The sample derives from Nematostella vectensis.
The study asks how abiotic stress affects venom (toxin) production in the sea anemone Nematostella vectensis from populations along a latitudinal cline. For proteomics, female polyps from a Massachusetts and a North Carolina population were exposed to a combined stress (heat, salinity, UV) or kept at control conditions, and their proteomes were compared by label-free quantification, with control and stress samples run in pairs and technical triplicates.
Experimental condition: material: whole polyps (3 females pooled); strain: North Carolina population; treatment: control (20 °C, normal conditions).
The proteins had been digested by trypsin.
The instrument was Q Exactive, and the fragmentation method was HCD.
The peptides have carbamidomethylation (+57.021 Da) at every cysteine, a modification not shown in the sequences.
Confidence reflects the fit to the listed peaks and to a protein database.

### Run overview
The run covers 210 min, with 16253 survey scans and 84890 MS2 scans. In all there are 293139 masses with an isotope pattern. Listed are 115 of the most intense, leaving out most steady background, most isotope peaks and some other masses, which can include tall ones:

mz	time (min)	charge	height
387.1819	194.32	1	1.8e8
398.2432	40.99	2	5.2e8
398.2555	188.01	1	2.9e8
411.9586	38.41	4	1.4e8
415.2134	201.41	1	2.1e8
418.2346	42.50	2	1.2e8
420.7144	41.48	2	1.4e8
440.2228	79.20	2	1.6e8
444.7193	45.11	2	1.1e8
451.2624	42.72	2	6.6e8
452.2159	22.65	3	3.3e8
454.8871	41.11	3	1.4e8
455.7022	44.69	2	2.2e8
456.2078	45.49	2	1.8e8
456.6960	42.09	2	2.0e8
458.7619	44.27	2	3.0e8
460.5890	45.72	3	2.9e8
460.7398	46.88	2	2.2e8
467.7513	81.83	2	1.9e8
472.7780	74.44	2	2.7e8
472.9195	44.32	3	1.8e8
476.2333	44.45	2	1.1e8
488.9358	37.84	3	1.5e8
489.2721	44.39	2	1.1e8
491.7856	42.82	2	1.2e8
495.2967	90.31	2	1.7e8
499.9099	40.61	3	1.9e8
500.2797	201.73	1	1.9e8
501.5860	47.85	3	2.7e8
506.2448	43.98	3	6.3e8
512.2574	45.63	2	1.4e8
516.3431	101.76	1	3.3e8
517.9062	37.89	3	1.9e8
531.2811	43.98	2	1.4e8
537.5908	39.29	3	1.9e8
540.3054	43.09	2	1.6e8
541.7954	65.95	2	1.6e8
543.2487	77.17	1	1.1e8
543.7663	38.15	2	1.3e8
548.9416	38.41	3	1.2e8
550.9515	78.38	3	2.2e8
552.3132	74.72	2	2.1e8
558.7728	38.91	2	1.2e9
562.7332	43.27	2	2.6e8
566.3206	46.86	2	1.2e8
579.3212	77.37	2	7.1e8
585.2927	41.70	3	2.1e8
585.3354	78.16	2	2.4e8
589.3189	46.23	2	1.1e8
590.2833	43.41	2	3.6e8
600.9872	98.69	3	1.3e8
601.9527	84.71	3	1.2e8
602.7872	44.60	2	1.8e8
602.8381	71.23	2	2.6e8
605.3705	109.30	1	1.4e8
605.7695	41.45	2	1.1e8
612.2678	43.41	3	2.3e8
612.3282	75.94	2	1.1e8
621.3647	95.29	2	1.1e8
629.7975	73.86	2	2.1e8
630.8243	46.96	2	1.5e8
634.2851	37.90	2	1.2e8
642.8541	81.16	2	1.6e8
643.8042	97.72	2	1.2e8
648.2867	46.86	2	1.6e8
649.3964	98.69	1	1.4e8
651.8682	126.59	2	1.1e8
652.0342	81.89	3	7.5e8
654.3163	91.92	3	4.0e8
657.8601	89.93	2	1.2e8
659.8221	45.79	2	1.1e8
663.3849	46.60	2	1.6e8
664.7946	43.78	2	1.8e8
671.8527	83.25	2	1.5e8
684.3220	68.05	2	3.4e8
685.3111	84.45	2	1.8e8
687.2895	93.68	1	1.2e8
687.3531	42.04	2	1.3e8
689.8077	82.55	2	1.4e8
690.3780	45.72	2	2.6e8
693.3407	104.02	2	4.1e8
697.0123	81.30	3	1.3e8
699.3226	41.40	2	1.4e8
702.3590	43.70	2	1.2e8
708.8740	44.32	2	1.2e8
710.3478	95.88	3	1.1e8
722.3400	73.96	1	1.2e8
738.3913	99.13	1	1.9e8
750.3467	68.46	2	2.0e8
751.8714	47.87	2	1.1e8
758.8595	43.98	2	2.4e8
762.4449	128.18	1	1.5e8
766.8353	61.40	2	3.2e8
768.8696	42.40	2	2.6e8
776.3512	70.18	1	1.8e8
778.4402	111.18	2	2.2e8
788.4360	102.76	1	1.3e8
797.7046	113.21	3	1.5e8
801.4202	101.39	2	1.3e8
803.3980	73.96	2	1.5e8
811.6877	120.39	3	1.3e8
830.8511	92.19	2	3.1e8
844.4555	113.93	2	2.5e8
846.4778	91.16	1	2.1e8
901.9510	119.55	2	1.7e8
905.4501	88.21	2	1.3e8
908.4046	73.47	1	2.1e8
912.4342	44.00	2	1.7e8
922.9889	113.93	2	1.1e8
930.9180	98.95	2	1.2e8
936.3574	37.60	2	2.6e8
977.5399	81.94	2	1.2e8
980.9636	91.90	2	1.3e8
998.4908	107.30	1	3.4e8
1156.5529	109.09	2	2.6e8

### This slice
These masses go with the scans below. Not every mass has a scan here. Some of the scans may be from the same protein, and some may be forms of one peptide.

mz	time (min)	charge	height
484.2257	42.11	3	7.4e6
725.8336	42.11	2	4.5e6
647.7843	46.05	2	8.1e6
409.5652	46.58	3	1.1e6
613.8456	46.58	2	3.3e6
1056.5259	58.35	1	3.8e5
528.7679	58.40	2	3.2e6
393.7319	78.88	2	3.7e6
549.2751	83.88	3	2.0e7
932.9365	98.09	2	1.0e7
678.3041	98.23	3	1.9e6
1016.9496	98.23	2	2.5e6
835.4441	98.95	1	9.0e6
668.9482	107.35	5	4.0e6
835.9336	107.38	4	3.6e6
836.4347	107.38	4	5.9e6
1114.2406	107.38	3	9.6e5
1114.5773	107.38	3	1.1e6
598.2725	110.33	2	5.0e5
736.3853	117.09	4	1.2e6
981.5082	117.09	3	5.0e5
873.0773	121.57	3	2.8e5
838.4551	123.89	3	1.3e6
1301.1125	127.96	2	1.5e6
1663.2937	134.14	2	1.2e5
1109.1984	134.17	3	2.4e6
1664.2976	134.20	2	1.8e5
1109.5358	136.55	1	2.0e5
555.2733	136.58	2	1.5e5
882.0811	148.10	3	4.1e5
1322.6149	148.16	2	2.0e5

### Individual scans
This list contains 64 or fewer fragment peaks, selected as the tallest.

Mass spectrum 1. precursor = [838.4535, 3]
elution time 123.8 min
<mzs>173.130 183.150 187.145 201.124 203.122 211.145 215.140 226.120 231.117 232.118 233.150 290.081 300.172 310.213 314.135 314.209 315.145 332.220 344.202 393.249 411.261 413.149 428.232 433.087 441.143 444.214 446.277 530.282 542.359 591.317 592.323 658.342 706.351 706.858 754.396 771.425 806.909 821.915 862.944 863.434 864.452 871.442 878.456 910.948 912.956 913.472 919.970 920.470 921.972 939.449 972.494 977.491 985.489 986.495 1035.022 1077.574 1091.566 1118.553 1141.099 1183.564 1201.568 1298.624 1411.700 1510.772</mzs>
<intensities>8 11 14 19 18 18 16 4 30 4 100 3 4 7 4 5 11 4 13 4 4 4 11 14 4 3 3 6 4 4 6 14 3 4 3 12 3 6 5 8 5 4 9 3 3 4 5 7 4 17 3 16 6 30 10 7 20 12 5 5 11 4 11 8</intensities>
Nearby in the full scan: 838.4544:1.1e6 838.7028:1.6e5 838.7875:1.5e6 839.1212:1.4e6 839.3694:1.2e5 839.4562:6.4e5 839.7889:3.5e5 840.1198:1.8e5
Peak annotations: 233.150 y2, 332.220 y3, 542.359 y5, 231.117 b2, 344.202 b3, 530.282 b4, 658.342 b5, 771.425 b6, 821.915 b14++, 878.456 b15++, 921.972 b16++, 986.495 b17++, 1035.022 b18++, 1091.566 b19++, 1141.099 b20++, 215.140 y2-H2O, 314.209 y3-H2O, 754.396 b6-NH3, 1510.772 b13-H2O, 977.491 b17-H2O++, 203.122 a2, 173.130 internal-IS-CO, 183.150 internal-IP-CO, 201.124 internal-IS, 211.145 internal-IP, 300.172 internal-IW, 310.213 internal-PLV, 314.135 internal-SEP, 315.145 internal-WQ, 411.261 internal-PLVT, 428.232 internal-IWQ, 444.214 internal-NISE
Candidate sequences: {"VMIWQIPEHGLHSNISEPLVTL": 0.99}

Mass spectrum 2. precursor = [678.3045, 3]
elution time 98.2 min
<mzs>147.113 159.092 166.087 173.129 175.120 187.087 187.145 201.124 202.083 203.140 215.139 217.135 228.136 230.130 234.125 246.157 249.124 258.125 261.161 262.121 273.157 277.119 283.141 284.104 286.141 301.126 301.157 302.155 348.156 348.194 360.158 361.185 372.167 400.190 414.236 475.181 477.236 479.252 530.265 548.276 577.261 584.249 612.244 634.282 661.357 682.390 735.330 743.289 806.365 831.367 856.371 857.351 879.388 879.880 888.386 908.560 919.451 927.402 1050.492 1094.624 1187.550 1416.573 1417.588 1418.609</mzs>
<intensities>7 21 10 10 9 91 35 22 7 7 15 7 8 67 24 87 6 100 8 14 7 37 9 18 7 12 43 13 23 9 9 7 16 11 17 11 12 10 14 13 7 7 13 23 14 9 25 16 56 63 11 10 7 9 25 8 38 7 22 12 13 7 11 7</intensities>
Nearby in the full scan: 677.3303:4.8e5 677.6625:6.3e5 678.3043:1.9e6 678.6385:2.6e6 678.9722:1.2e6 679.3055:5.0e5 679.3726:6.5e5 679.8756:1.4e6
Peak annotations: 175.120 y1, 246.157 y2, 361.185 y3, 577.261 y5, 634.282 y6, 735.330 y7, 806.365 y8, 919.451 y9, 1050.492 y10, 1187.550 y11, 831.367 y15++, 888.386 y16++, 258.125 b2, 372.167 b3, 879.388 y16-H2O++, 879.880 y16-NH3++, 230.130 a2, 360.158 internal-PFD, 475.181 internal-PFDD, 612.244 internal-PFDDH, 743.289 internal-PFDDHM, 159.092 W immonium
Candidate sequences: {"AWNPFDDHMIATGSEDAR": 0.99}

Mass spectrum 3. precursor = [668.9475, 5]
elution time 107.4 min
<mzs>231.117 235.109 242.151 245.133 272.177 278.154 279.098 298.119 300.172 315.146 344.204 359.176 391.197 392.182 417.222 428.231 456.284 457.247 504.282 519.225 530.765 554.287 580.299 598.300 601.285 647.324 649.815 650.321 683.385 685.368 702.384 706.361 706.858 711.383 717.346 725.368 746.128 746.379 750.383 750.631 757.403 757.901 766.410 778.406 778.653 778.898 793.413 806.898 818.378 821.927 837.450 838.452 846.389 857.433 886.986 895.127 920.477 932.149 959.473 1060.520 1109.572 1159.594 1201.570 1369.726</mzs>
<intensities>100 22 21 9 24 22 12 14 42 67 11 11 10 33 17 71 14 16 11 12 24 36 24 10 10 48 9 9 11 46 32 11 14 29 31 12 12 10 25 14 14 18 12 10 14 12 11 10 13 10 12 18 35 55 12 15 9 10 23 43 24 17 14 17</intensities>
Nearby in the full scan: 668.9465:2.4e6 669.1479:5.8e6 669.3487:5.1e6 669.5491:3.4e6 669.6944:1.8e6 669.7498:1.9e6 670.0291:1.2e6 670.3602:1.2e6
Relative to scan 1, this peptide measures about 827.36 Da heavier. Recurring here: scan 1's b2 and b3. Moved by the same mass: scan 1's y2 to 1060.520 (y8 here), y3 to 1159.594 (y9 here), y5 to 1369.726 (y11 here).
Peak annotations: 417.222 y3, 554.287 y4, 717.346 y5, 359.176 y5++, 846.389 y6, 959.473 y7, 1060.520 y8, 530.765 y8++, 1159.594 y9, 580.299 y9++, 1369.726 y11, 685.368 y11++, 457.247 y11+++, 793.413 y13++, 857.433 y22+++, 895.127 y23+++, 231.117 b2, 344.204 b3, 428.231 internal-IWQ
Candidate sequences: {"VMIWQIPEHGLHSNISEPLVTLEYHQNR": 0.99}

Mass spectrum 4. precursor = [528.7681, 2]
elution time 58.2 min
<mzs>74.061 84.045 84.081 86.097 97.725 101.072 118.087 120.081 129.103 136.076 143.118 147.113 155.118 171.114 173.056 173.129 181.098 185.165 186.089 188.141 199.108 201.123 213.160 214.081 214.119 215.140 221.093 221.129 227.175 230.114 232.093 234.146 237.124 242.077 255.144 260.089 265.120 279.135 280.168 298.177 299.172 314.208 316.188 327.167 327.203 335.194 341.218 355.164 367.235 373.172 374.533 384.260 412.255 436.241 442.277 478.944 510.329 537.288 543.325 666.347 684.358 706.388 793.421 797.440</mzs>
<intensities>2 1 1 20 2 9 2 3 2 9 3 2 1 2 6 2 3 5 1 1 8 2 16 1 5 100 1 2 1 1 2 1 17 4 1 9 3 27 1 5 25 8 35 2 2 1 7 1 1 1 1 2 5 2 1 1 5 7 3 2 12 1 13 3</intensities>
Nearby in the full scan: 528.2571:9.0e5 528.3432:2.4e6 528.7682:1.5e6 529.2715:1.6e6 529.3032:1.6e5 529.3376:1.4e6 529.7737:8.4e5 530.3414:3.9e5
Peak annotations: 147.113 y1, 234.146 y2, 335.194 y3, 436.241 y4, 537.288 y5, 684.358 y6, 797.440 y7, 173.056 b2, 260.089 b3, 373.172 b4, 129.103 y1-H2O, 666.347 y6-H2O, 242.077 b3-H2O, 355.164 b4-H2O, 232.093 a3, 74.061 T immonium, 84.081 K-NH3 immonium, 86.097 L/I immonium, 120.081 F immonium
Candidate sequences: {"DGSLFTTTSK": 0.99}

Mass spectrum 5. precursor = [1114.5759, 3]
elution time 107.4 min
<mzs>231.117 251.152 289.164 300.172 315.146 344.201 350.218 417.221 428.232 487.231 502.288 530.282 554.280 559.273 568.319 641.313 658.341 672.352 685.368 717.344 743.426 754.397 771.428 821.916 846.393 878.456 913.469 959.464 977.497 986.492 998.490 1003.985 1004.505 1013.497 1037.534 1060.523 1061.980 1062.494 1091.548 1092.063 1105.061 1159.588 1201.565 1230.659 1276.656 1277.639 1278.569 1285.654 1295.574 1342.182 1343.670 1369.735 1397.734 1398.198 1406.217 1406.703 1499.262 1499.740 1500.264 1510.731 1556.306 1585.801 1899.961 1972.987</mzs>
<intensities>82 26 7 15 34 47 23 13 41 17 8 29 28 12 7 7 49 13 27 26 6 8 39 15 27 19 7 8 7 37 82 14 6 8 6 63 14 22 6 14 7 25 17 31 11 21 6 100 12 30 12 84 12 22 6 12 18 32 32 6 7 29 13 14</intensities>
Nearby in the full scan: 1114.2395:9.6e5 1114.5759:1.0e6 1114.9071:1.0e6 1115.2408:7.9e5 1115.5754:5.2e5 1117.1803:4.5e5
Peak annotations: 289.164 y2, 417.221 y3, 554.280 y4, 717.344 y5, 846.393 y6, 959.464 y7, 1060.523 y8, 1159.588 y9, 1369.735 y11, 685.368 y11++, 1585.801 y13, 1899.961 y16, 1285.654 y22++, 1342.182 y23++, 1406.217 y24++, 1499.262 y25++, 1037.534 y26+++, 231.117 b2, 344.201 b3, 530.282 b4, 658.341 b5, 771.428 b6, 821.916 b14++, 878.456 b15++, 986.492 b17++, 1276.656 y22-H2O++, 641.313 b5-NH3, 754.397 b6-NH3, 913.469 b16-NH3++, 977.497 b17-H2O++, 502.288 a4, 743.426 a6, 251.152 internal-LH, 300.172 internal-IW, 315.146 internal-WQ, 428.232 internal-IWQ, 559.273 internal-MIWQ
Candidate sequences: {"VMIWQIPEHGLHSNISEPLVTLEYHQNR at M+1": 0.99}

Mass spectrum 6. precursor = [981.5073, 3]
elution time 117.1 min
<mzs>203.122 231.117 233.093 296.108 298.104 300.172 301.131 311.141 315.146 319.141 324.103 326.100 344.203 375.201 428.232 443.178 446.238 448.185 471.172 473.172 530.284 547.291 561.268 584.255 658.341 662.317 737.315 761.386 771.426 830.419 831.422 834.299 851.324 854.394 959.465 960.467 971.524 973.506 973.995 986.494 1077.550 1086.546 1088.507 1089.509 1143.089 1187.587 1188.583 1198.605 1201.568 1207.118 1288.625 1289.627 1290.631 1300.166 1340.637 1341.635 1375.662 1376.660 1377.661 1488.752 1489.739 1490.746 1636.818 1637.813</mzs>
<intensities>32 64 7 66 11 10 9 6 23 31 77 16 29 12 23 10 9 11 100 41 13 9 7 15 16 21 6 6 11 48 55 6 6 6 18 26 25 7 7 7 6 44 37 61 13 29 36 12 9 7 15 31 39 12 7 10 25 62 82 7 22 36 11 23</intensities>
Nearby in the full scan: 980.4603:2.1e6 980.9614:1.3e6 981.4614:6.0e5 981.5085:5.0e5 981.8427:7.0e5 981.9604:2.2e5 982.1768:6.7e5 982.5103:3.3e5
Relative to scan 3, this peptide measures about 398.20 Da lighter. Shared peaks include that scan's b2 and b3. Shifted by that mass: scan 3's y5 to 319.141 (y2 here), y6 to 448.185 (y3 here), y7 to 561.268 (y4 here), y8 to 662.317 (y5 here), y9 to 761.386 (y6 here).
Peak annotations: 319.141 y2, 448.185 y3, 561.268 y4, 662.317 y5, 761.386 y6, 971.524 y8, 1086.546 y19++, 1143.089 y20++, 1207.118 y21++, 1300.166 y22++, 231.117 b2, 344.203 b3, 530.284 b4, 658.341 b5, 771.426 b6, 986.494 b17++, 301.131 y2-H2O, 1198.605 y21-NH3++, 203.122 a2, 428.232 internal-IWQ
Candidate sequences: {"VMIWQIPEHGLHSNISEPLVTLEYH": 0.99}

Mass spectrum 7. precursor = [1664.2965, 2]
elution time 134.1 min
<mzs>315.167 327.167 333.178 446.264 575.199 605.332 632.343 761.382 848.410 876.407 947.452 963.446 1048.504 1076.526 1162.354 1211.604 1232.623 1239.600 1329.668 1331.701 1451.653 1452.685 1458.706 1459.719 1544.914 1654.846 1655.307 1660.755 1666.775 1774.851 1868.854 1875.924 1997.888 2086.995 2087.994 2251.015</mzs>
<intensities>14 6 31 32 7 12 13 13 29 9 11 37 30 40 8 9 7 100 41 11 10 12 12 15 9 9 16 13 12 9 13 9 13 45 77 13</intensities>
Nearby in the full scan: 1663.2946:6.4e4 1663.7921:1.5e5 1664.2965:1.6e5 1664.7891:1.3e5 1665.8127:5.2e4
Peak annotations: 333.178 y3, 446.264 y4, 632.343 y5, 761.382 y6, 876.407 y7, 947.452 y8, 1048.504 y9, 1232.623 y11, 1329.668 y12, 1458.706 y13, 1660.755 y15, 2086.995 y19, 605.332 b5, 848.410 b7, 963.446 b8, 1076.526 b9, 1239.600 b10, 1451.653 b12, 315.167 y3-H2O, 327.167 b3-H2O, 1211.604 a10, 1459.719 y13 M+1, 2087.994 y19 M+1
Candidate sequences: {"KSELFQDDLYPDTLSDEPALTADEWLEGK at M+2": 0.99}

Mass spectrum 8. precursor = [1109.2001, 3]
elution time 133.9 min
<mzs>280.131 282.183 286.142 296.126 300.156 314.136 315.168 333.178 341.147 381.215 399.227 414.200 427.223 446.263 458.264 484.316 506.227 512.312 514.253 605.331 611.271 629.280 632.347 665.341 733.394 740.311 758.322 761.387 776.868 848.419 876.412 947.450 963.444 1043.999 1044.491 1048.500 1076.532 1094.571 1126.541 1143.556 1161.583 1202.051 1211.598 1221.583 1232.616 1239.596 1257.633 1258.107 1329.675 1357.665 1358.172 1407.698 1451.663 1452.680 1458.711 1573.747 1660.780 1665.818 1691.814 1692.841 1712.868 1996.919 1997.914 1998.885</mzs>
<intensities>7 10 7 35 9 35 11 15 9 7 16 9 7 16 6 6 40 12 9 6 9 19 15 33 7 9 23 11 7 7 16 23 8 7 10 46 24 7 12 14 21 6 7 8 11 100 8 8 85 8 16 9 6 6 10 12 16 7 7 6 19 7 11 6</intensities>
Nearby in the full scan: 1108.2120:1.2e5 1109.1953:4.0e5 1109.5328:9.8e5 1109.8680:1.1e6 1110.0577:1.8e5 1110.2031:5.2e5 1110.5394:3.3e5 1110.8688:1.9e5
Peak annotations: 333.178 y3, 446.263 y4, 632.347 y5, 761.387 y6, 876.412 y7, 947.450 y8, 1048.500 y9, 1161.583 y10, 1232.616 y11, 1329.675 y12, 665.341 y12++, 1458.711 y13, 1573.747 y14, 1660.780 y15, 1043.999 y19++, 458.264 b4, 605.331 b5, 733.394 b6, 848.419 b7, 963.444 b8, 1076.532 b9, 1239.596 b10, 776.868 b13++, 1665.818 b14, 1996.919 b17, 315.168 y3-H2O, 1221.583 b10-H2O, 1211.598 a10, 282.183 internal-PAL, 296.126 internal-PDT-H2O, 300.156 internal-LEG, 314.136 internal-PDT, 427.223 internal-PDTL, 514.253 internal-PDTLS, 629.280 internal-PDTLSD, 1997.914 b17 M+1
Candidate sequences: {"KSELFQDDLYPDTLSDEPALTADEWLEGK": 0.99}

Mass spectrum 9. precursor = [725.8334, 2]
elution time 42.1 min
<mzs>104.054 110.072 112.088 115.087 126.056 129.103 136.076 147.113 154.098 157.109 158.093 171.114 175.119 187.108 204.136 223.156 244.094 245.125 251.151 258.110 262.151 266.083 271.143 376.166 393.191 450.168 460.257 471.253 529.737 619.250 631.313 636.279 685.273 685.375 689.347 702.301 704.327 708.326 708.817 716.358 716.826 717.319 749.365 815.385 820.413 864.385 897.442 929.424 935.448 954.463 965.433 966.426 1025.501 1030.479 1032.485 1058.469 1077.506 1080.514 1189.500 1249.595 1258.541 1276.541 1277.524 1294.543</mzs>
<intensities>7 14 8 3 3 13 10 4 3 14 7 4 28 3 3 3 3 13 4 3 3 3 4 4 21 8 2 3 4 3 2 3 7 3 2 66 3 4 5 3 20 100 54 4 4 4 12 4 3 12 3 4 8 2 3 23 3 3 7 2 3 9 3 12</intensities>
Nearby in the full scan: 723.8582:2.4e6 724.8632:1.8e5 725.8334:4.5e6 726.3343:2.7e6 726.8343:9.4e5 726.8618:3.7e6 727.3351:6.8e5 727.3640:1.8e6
Peak annotations: 175.119 y1, 262.151 y2, 393.191 y3, 636.279 y5, 749.365 y6, 864.385 y7, 1077.506 y9, 1294.543 y11, 702.301 b6, 815.385 b7, 929.424 b8, 1058.469 b9, 529.737 b9++, 1189.500 b10, 1276.541 b11, 157.109 y1-H2O, 158.093 y1-NH3, 245.125 y2-NH3, 376.166 y3-NH3, 619.250 y5-NH3, 1277.524 y11-NH3, 685.273 b6-NH3, 1258.541 b11-H2O, 1030.479 a9, 716.826 prec-H2O++, 717.319 prec-NH3++, 244.094 internal-NE, 104.054 M immonium, 112.088 R-NH3 immonium
Candidate sequences: {"RGCNVDINEMSR": 0.99}

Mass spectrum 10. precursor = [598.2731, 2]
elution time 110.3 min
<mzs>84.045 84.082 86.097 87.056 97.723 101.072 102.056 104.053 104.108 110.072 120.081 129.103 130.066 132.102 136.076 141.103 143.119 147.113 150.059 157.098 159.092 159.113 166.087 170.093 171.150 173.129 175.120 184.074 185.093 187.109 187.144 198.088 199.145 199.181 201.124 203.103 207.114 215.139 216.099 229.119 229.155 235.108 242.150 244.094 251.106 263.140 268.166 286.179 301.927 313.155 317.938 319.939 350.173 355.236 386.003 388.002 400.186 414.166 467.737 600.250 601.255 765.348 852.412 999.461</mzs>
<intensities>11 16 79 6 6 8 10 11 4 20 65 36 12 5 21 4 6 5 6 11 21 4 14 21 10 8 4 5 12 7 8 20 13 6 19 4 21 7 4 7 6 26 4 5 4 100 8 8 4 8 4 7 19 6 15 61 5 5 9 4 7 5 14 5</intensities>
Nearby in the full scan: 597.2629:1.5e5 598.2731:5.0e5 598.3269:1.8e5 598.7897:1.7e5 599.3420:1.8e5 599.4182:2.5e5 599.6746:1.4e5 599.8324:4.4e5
Peak annotations: 166.087 y1, 263.140 y2, 350.173 y3, 187.109 b2, 159.113 a2, 84.045 E-H2O immonium, 87.056 N immonium, 102.056 E immonium, 120.081 F immonium, 159.092 W immonium
Candidate sequences: {"VSENTWESPF": 0.45, "none of these": 0.55}

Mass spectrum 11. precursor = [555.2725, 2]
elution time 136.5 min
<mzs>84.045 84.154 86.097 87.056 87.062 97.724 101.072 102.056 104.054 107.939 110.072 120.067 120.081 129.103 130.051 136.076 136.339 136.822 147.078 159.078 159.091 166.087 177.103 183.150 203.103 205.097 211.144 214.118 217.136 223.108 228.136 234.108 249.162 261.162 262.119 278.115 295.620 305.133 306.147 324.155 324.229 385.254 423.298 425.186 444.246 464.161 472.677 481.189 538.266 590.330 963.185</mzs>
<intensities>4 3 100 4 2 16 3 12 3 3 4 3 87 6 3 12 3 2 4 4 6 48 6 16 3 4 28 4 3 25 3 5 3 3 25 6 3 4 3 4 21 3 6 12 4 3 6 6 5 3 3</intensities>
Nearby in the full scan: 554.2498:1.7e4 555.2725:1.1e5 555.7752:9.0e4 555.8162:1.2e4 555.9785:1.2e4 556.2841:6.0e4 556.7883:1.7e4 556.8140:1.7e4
Peak annotations: 166.087 y1, 223.108 y2, 324.155 y3, 262.119 b2, 425.186 b3, 538.266 b4, 205.097 y2-H2O, 306.147 y3-H2O, 159.078 internal-TG, 203.103 internal-TT, 261.162 internal-IF, 278.115 internal-NY, 86.097 L/I immonium, 87.056 N immonium, 120.081 F immonium, 136.076 Y immonium
Candidate sequences: {"FNYIFTTGF": 0.99}

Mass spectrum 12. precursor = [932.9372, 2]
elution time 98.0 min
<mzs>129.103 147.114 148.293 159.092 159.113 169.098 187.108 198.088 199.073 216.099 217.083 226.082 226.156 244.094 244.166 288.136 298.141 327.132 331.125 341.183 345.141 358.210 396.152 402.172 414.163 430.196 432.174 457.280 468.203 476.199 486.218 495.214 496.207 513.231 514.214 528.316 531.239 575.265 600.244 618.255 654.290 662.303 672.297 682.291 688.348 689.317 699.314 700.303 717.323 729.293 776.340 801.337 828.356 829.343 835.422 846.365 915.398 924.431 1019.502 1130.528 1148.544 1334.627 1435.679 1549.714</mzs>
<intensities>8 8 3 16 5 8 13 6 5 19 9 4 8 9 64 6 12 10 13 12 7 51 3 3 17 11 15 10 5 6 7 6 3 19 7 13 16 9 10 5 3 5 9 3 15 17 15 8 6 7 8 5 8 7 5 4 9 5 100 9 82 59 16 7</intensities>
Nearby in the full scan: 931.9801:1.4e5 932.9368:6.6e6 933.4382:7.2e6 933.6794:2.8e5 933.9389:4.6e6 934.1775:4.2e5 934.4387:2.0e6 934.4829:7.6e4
Peak annotations: 147.114 y1, 244.166 y2, 358.210 y3, 457.280 y4, 528.316 y5, 688.348 y6, 835.422 y7, 1019.502 y9, 1148.544 y10, 1334.627 y11, 1435.679 y12, 1549.714 y13, 187.108 b2, 430.196 b4, 531.239 b5, 717.323 b6, 846.365 b7, 129.103 y1-H2O, 226.156 y2-H2O, 341.183 y3-NH3, 1130.528 y10-H2O, 169.098 b2-H2O, 298.141 b3-H2O, 513.231 b5-H2O, 514.214 b5-NH3, 699.314 b6-H2O, 700.303 b6-NH3, 828.356 b7-H2O, 829.343 b7-NH3, 159.113 a2, 198.088 internal-NT-H2O, 199.073 internal-SE-H2O, 216.099 internal-NT, 217.083 internal-SE, 226.082 internal-EN-H2O, 244.094 internal-EN, 288.136 internal-TW, 327.132 internal-ENT-H2O, 331.125 internal-SEN, 345.141 internal-ENT, 432.174 internal-SENT, 476.199 internal-PFCA, 575.265 internal-PFCAV, 159.092 W immonium
Candidate sequences: {"VSENTWESPFCAVNPK": 0.99}

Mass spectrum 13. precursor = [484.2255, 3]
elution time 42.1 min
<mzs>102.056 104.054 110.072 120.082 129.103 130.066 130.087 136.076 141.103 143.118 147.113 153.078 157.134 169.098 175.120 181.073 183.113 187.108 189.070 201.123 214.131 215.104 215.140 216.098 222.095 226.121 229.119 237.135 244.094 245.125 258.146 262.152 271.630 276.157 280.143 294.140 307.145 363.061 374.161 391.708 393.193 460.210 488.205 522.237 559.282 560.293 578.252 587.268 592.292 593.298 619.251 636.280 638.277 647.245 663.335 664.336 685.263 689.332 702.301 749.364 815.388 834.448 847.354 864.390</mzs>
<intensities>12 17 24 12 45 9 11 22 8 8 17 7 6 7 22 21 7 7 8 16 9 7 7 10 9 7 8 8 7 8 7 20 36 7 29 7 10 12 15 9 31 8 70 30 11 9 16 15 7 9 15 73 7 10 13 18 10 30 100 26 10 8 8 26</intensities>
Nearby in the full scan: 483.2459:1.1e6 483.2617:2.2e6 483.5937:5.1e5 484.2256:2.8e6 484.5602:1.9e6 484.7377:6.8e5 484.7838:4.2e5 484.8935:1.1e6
The same neutral mass as scan 9, at another charge and at about the same time. The peaks in common include scan 9's b6, b7, y1, y2, y3, y5, y6 and y7.
Peak annotations: 175.120 y1, 262.152 y2, 393.193 y3, 522.237 y4, 636.280 y5, 749.364 y6, 864.390 y7, 214.131 b2, 374.161 b3, 488.205 b4, 587.268 b5, 294.140 b5++, 702.301 b6, 815.388 b7, 245.125 y2-NH3, 619.251 y5-NH3, 460.210 a4, 559.282 a5, 187.108 internal-VD-CO, 201.123 internal-DI-CO, 215.104 internal-VD, 216.098 internal-NE-CO, 229.119 internal-DI, 244.094 internal-NE, 102.056 E immonium, 104.054 M immonium
Candidate sequences: {"RGCNVDINEMSR": 0.99}

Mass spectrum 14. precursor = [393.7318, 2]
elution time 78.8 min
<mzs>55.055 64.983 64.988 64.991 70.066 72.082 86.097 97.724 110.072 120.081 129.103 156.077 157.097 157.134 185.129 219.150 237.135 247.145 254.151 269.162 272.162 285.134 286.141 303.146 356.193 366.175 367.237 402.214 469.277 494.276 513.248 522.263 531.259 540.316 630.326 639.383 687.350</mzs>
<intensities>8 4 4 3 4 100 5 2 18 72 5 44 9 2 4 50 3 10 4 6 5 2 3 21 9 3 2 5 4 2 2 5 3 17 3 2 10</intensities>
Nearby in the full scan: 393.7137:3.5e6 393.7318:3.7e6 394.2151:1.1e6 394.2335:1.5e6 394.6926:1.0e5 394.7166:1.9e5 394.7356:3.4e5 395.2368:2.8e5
Peak annotations: 156.077 y1, 269.162 y2, 356.193 y3, 469.277 y4, 540.316 y5, 639.383 y6, 247.145 b2, 219.150 a2, 157.134 internal-AI-CO, 185.129 internal-AI, 254.151 internal-AIS-H2O, 272.162 internal-AIS, 72.082 V immonium, 86.097 L/I immonium, 110.072 H immonium, 120.081 F immonium
Candidate sequences: {"FVAISLH": 0.99}

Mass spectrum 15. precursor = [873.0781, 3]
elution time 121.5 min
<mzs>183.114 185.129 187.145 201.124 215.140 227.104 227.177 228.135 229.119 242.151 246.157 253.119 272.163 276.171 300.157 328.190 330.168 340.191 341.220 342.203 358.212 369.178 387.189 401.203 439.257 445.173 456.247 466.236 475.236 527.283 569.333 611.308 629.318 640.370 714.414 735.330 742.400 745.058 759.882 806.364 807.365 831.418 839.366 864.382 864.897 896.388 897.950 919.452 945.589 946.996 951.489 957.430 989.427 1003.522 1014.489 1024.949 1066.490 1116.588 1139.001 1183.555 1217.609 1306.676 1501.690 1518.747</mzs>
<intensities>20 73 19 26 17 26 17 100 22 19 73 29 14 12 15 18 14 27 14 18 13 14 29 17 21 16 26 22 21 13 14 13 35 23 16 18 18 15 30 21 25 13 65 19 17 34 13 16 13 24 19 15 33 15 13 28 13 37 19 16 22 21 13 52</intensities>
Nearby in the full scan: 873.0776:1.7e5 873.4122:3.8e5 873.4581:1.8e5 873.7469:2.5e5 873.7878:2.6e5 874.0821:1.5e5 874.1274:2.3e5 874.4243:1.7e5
Compared with scan 2, the neutral mass is about 584.32 Da heavier. The peaks in common include that scan's y2, y7, y8 and y9.
Peak annotations: 246.157 y2, 735.330 y7, 806.364 y8, 919.452 y9, 1066.490 y10, 839.366 y15++, 896.388 y16++, 989.427 y17++, 1024.949 y18++, 1139.001 y20++, 228.135 b3, 341.220 b4, 456.247 b5, 569.333 b6, 640.370 b7, 807.365 y15-CH4SO++, 957.430 y17-CH4SO++, 300.157 internal-DLA, 328.190 internal-VLD, 342.203 internal-LDL
Candidate sequences: {"GAVLDLAWNPFDDHM[Oxidation]IATGSEDAR": 0.99}

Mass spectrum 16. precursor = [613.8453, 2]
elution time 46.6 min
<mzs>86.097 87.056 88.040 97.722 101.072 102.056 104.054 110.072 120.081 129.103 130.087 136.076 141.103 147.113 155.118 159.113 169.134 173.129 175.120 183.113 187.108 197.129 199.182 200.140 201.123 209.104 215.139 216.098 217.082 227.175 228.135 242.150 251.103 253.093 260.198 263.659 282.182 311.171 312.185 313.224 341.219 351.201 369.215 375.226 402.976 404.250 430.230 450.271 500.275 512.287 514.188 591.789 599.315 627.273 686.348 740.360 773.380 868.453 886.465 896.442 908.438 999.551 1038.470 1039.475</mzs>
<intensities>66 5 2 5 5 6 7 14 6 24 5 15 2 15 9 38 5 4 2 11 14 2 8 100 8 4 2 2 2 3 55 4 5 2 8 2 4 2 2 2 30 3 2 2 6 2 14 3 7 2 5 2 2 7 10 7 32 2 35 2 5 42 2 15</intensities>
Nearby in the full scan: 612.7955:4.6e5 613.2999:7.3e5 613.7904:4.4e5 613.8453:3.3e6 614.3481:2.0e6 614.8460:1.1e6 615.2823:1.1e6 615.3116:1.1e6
Peak annotations: 147.113 y1, 260.198 y2, 375.226 y3, 512.287 y4, 599.315 y5, 686.348 y6, 773.380 y7, 886.465 y8, 999.551 y9, 500.275 y9++, 228.135 b2, 341.219 b3, 129.103 y1-H2O, 130.087 y1-NH3, 868.453 y8-H2O, 87.056 a1, 200.140 a2, 313.224 a3, 173.129 internal-LS-CO, 183.113 internal-LS-H2O, 199.182 internal-IL-CO, 201.123 internal-LS, 227.175 internal-IL, 253.093 internal-HD, 86.097 L/I immonium, 88.040 D immonium, 110.072 H immonium
Candidate sequences: {"NILLSSSHDLK": 0.99}

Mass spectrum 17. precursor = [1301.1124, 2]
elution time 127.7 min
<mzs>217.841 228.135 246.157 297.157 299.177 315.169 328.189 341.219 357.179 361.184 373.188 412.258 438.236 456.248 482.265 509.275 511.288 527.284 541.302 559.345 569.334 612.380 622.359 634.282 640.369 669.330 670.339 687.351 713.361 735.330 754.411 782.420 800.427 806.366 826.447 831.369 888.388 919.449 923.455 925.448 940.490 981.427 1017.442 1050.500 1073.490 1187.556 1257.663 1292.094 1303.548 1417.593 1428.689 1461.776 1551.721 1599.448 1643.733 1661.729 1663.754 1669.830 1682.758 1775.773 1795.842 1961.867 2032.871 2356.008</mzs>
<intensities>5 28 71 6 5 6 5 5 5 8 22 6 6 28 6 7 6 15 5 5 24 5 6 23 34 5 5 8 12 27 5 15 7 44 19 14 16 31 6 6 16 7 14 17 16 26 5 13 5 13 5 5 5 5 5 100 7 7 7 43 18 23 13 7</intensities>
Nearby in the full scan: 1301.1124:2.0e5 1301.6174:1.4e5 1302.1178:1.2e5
Relative to scan 15, the neutral mass is about 16.00 Da lighter. Recurring here: scan 15's b4, b5, b6, b7, y2, y7, y8 and y9. Shifted by that mass, divided by the ion's charge: scan 15's y10 to 1050.500, y15++ to 831.369, y16++ to 888.388, y17++ to 981.427.
Peak annotations: 246.157 y2, 361.184 y3, 634.282 y6, 735.330 y7, 806.366 y8, 919.449 y9, 1050.500 y10, 1187.556 y11, 1417.593 y13, 1661.729 y15, 831.369 y15++, 1775.773 y16, 888.388 y16++, 1961.867 y17, 981.427 y17++, 2032.871 y18, 1073.490 y19++, 228.135 b3, 341.219 b4, 456.248 b5, 569.334 b6, 640.369 b7, 826.447 b8, 940.490 b9, 1551.721 b14, 1682.758 b15, 1795.842 b16, 1643.733 y15-H2O, 438.236 b5-H2O, 622.359 b7-H2O, 923.455 b9-NH3, 1292.094 prec-H2O++, 328.189 internal-VLD
Candidate sequences: {"GAVLDLAWNPFDDHMIATGSEDAR": 0.99}

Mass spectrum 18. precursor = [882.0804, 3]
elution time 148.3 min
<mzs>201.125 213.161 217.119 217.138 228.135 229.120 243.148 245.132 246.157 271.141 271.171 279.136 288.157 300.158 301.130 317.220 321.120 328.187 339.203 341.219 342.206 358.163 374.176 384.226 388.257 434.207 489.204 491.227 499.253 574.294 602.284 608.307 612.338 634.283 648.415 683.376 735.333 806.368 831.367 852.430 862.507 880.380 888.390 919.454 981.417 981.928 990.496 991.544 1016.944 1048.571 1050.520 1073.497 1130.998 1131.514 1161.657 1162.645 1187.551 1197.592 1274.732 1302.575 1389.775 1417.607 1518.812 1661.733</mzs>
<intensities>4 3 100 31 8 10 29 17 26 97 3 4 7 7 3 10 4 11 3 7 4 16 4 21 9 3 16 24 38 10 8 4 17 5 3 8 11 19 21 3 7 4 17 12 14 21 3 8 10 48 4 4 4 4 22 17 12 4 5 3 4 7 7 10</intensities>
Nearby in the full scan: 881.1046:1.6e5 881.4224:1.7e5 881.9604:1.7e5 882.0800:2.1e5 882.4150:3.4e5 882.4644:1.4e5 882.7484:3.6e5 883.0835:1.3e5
Compared with scan 17, the neutral mass is about 43.01 Da heavier. Shared peaks include that scan's y8, y9, y11, y13, y15, y15++, y16++ and y19++. Moved by the same mass: scan 17's b3 to 271.141, b4 to 384.226, b5 to 499.253, b6 to 612.338, b7 to 683.376.
Peak annotations: 246.157 y2, 634.283 y6, 735.333 y7, 806.368 y8, 919.454 y9, 1187.551 y11, 1302.575 y12, 1417.607 y13, 1661.733 y15, 831.367 y15++, 888.390 y16++, 1016.944 y18++, 1073.497 y19++, 1130.998 y20++, 271.141 b3, 384.226 b4, 499.253 b5, 612.338 b6, 683.376 b7, 243.148 a3, 201.125 internal-LD-CO, 213.161 internal-VL, 217.138 internal-MI-CO, 229.120 internal-LD, 245.132 internal-MI, 300.158 internal-DLA, 301.130 internal-WN, 328.187 internal-VLD, 342.206 internal-LDL
Candidate sequences: {"[Carbamyl]-GAVLDLAWNPFDDHMIATGSEDAR": 0.90}

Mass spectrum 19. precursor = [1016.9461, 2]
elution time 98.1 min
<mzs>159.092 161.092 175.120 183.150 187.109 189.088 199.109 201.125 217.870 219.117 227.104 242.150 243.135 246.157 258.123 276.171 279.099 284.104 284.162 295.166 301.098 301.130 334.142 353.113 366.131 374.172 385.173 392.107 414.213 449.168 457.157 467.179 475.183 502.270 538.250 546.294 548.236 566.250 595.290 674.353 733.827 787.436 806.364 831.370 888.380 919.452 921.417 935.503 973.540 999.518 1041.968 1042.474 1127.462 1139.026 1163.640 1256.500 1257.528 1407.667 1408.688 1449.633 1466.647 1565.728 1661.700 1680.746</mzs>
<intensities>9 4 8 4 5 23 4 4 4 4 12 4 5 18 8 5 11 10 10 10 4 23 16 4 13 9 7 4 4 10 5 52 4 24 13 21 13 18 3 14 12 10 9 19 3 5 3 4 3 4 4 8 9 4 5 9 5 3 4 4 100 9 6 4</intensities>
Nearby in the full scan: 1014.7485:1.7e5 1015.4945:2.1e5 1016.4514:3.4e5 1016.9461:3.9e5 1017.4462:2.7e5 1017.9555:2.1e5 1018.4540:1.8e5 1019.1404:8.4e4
The same neutral mass as scan 2, in a different charge state and at about the same time. Recurring here: scan 2's b2, y1, y2, y8, y9, y15++ and y16++.
Peak annotations: 175.120 y1, 246.157 y2, 806.364 y8, 919.452 y9, 1661.700 y15, 831.370 y15++, 888.380 y16++, 258.123 b2, 159.092 W immonium
Candidate sequences: {"AWNPFDDHMIATGSEDAR": 0.60, "none of these": 0.40}

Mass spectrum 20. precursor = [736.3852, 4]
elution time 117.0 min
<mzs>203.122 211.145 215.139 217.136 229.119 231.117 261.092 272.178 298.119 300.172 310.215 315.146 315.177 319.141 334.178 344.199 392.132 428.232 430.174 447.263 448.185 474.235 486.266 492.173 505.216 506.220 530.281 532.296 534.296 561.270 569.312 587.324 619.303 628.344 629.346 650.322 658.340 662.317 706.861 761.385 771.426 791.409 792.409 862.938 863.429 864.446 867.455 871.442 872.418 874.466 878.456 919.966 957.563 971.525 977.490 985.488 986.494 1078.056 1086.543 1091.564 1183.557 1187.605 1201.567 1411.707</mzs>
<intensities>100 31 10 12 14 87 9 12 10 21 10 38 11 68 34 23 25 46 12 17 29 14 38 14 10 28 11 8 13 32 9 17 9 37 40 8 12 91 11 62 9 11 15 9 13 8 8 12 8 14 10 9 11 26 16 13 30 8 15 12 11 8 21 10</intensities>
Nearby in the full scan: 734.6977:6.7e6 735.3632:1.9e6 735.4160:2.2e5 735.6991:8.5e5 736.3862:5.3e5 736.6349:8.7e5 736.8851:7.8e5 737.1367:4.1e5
Same neutral mass as scan 6, in a different charge state and at about the same time. The peaks in common include scan 6's b17++, y2, y3, y4, y5, y6, y8 and y19++.
Peak annotations: 319.141 y2, 448.185 y3, 561.270 y4, 662.317 y5, 761.385 y6, 874.466 y7, 971.525 y8, 486.266 y8++, 1187.605 y10, 1086.543 y19++, 231.117 b2, 344.199 b3, 530.281 b4, 658.340 b5, 771.426 b6, 878.456 b15++, 986.494 b17++, 1091.564 b19++, 430.174 y3-H2O, 867.455 y15-H2O++, 977.490 b17-H2O++, 203.122 a2, 211.145 internal-IP, 215.139 internal-TL, 272.178 internal-IW-CO, 300.172 internal-IW, 310.215 internal-PLV, 315.146 internal-WQ, 428.232 internal-IWQ
Candidate sequences: {"VMIWQIPEHGLHSNISEPLVTLEYH": 0.99}

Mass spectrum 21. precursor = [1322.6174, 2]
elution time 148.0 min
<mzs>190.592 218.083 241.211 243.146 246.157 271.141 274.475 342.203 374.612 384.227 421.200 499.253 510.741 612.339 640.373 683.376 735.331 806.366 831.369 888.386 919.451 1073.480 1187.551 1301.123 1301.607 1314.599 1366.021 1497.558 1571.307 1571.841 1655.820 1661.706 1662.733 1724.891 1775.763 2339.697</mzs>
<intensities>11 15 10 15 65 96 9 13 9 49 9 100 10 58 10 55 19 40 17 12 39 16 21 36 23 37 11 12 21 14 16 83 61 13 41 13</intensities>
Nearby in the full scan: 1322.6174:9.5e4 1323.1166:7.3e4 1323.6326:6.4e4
The same neutral mass as scan 18, at another charge and at about the same time. Shared peaks include that scan's y2, y7, y8, y9, y11, y15++, y16++ and y19++.
Peak annotations: 246.157 y2, 735.331 y7, 806.366 y8, 919.451 y9, 1187.551 y11, 831.369 y15++, 1775.763 y16, 888.386 y16++, 1073.480 y19++, 271.141 b3, 384.227 b4, 499.253 b5, 612.339 b6, 683.376 b7, 243.146 a3, 342.203 internal-LDL
Candidate sequences: {"[Carbamyl]-GAVLDLAWNPFDDHMIATGSEDAR": 0.90}

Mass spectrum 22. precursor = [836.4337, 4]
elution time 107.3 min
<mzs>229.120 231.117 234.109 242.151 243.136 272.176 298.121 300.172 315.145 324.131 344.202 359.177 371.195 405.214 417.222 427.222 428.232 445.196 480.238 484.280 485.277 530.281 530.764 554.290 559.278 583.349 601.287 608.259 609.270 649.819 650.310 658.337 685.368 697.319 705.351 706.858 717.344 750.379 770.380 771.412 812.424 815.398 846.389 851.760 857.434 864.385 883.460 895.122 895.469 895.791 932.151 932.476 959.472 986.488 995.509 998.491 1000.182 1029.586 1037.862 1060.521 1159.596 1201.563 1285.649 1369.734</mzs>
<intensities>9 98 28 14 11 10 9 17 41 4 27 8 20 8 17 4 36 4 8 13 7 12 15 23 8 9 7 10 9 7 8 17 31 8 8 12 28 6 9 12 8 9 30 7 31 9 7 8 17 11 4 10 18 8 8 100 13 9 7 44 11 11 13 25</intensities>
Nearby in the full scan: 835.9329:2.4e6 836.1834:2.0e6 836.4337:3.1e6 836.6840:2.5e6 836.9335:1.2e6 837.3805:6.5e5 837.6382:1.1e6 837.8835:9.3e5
Peak annotations: 417.222 y3, 717.344 y5, 359.177 y5++, 846.389 y6, 959.472 y7, 480.238 y7++, 1060.521 y8, 530.764 y8++, 1159.596 y9, 1369.734 y11, 685.368 y11++, 1285.649 y22++, 857.434 y22+++, 895.122 y23+++, 231.117 b2, 344.202 b3, 530.281 b4, 658.337 b5, 986.488 b17++, 559.278 b9-NH3++, 242.151 internal-QI, 243.136 internal-LE, 272.176 internal-IW-CO, 300.172 internal-IW, 315.145 internal-WQ, 324.131 internal-EHG, 427.222 internal-ISEP, 428.232 internal-IWQ
Candidate sequences: {"VMIWQIPEHGLHSNISEPLVTLEYHQNR at M+2": 0.90}

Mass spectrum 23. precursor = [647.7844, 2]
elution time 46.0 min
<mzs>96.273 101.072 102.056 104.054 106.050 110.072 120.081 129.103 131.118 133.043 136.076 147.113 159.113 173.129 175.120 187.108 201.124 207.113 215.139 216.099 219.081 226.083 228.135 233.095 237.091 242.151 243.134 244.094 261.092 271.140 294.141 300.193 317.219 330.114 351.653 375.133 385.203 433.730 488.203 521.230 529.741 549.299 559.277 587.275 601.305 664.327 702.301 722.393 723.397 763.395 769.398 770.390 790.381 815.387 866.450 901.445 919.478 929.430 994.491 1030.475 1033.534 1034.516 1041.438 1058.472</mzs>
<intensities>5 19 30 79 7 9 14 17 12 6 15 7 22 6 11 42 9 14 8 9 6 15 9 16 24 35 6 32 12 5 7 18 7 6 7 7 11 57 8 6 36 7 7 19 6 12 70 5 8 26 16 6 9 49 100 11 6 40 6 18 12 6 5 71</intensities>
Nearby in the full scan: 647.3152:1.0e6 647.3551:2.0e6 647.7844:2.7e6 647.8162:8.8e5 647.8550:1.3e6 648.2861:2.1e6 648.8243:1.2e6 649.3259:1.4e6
Relative to scan 9, this peptide measures about 156.10 Da lighter. Shared peaks include scan 9's b6, b7, b8, b9 and b9++. Moved by the same mass: scan 9's y2 to 106.050 (y1 here), y3 to 237.091 (y2 here).
Peak annotations: 106.050 y1, 237.091 y2, 488.203 b4, 587.275 b5, 294.141 b5++, 702.301 b6, 351.653 b6++, 815.387 b7, 929.430 b8, 1058.472 b9, 529.741 b9++, 219.081 y2-H2O, 1041.438 b9-NH3, 521.230 b9-NH3++, 559.277 a5, 1030.475 a9, 375.133 internal-NEM, 102.056 E immonium, 104.054 M immonium, 133.043 C(cam) immonium
Candidate sequences: {"RGCNVDINEMS": 0.99}

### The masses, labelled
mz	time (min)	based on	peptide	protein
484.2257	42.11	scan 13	RGCNVDINEMSR	Coronin (A7SAI2)
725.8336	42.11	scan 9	RGCNVDINEMSR	Coronin (A7SAI2)
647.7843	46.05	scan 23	RGCNVDINEMS	Coronin (A7SAI2)
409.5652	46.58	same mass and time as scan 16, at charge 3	NILLSSSHDLK	Coronin (A7SAI2)
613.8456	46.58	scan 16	NILLSSSHDLK	Coronin (A7SAI2)
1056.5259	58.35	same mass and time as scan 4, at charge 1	DGSLFTTTSK	Coronin (A7SAI2)
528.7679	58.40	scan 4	DGSLFTTTSK	Coronin (A7SAI2)
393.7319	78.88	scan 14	FVAISLH	Coronin (A7SAI2)
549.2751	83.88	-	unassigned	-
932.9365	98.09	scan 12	VSENTWESPFCAVNPK	Coronin (A7SAI2)
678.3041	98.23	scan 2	AWNPFDDHMIATGSEDAR	Coronin (A7SAI2)
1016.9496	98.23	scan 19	AWNPFDDHMIATGSEDAR (uncertain)	Coronin (A7SAI2), if the peptide is right
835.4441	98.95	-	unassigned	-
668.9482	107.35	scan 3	VMIWQIPEHGLHSNISEPLVTLEYHQNR	Coronin (A7SAI2)
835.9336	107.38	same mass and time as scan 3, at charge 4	VMIWQIPEHGLHSNISEPLVTLEYHQNR	Coronin (A7SAI2)
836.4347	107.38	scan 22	VMIWQIPEHGLHSNISEPLVTLEYHQNR at M+2	Coronin (A7SAI2)
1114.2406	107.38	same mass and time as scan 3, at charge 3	VMIWQIPEHGLHSNISEPLVTLEYHQNR	Coronin (A7SAI2)
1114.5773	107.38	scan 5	VMIWQIPEHGLHSNISEPLVTLEYHQNR at M+1	Coronin (A7SAI2)
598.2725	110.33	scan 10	VSENTWESPF (only a guess)	Coronin (A7SAI2), if the peptide is right
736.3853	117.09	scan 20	VMIWQIPEHGLHSNISEPLVTLEYH	Coronin (A7SAI2)
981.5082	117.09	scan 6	VMIWQIPEHGLHSNISEPLVTLEYH	Coronin (A7SAI2)
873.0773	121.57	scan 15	GAVLDLAWNPFDDHM[Oxidation]IATGSEDAR	Coronin (A7SAI2)
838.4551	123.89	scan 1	VMIWQIPEHGLHSNISEPLVTL	Coronin (A7SAI2)
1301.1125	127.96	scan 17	GAVLDLAWNPFDDHMIATGSEDAR	Coronin (A7SAI2)
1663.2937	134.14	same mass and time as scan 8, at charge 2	KSELFQDDLYPDTLSDEPALTADEWLEGK	Coronin (A7SAI2)
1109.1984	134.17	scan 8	KSELFQDDLYPDTLSDEPALTADEWLEGK	Coronin (A7SAI2)
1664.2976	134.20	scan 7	KSELFQDDLYPDTLSDEPALTADEWLEGK at M+2	Coronin (A7SAI2)
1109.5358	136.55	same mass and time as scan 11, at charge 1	FNYIFTTGF	Coronin (A7SAI2)
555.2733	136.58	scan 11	FNYIFTTGF	Coronin (A7SAI2)
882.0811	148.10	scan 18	[Carbamyl]-GAVLDLAWNPFDDHMIATGSEDAR	Coronin (A7SAI2)
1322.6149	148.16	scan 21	[Carbamyl]-GAVLDLAWNPFDDHMIATGSEDAR	Coronin (A7SAI2)

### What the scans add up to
- Scans 1, 2, 3, 4, 5, 6, 7, 8, 9, 11, 12, 13, 14, 15, 16, 17, 18, 20, 21, 22 and 23: 13 peptides of Coronin (NEMVEDRAFT_v1g12130, A7SAI2). These scans cover residues 28-50, 80-131, 143-153, 183-192, 227-235, 320-331 and 350-378 of its 394 residues. Scans 10 and 19 may belong here too.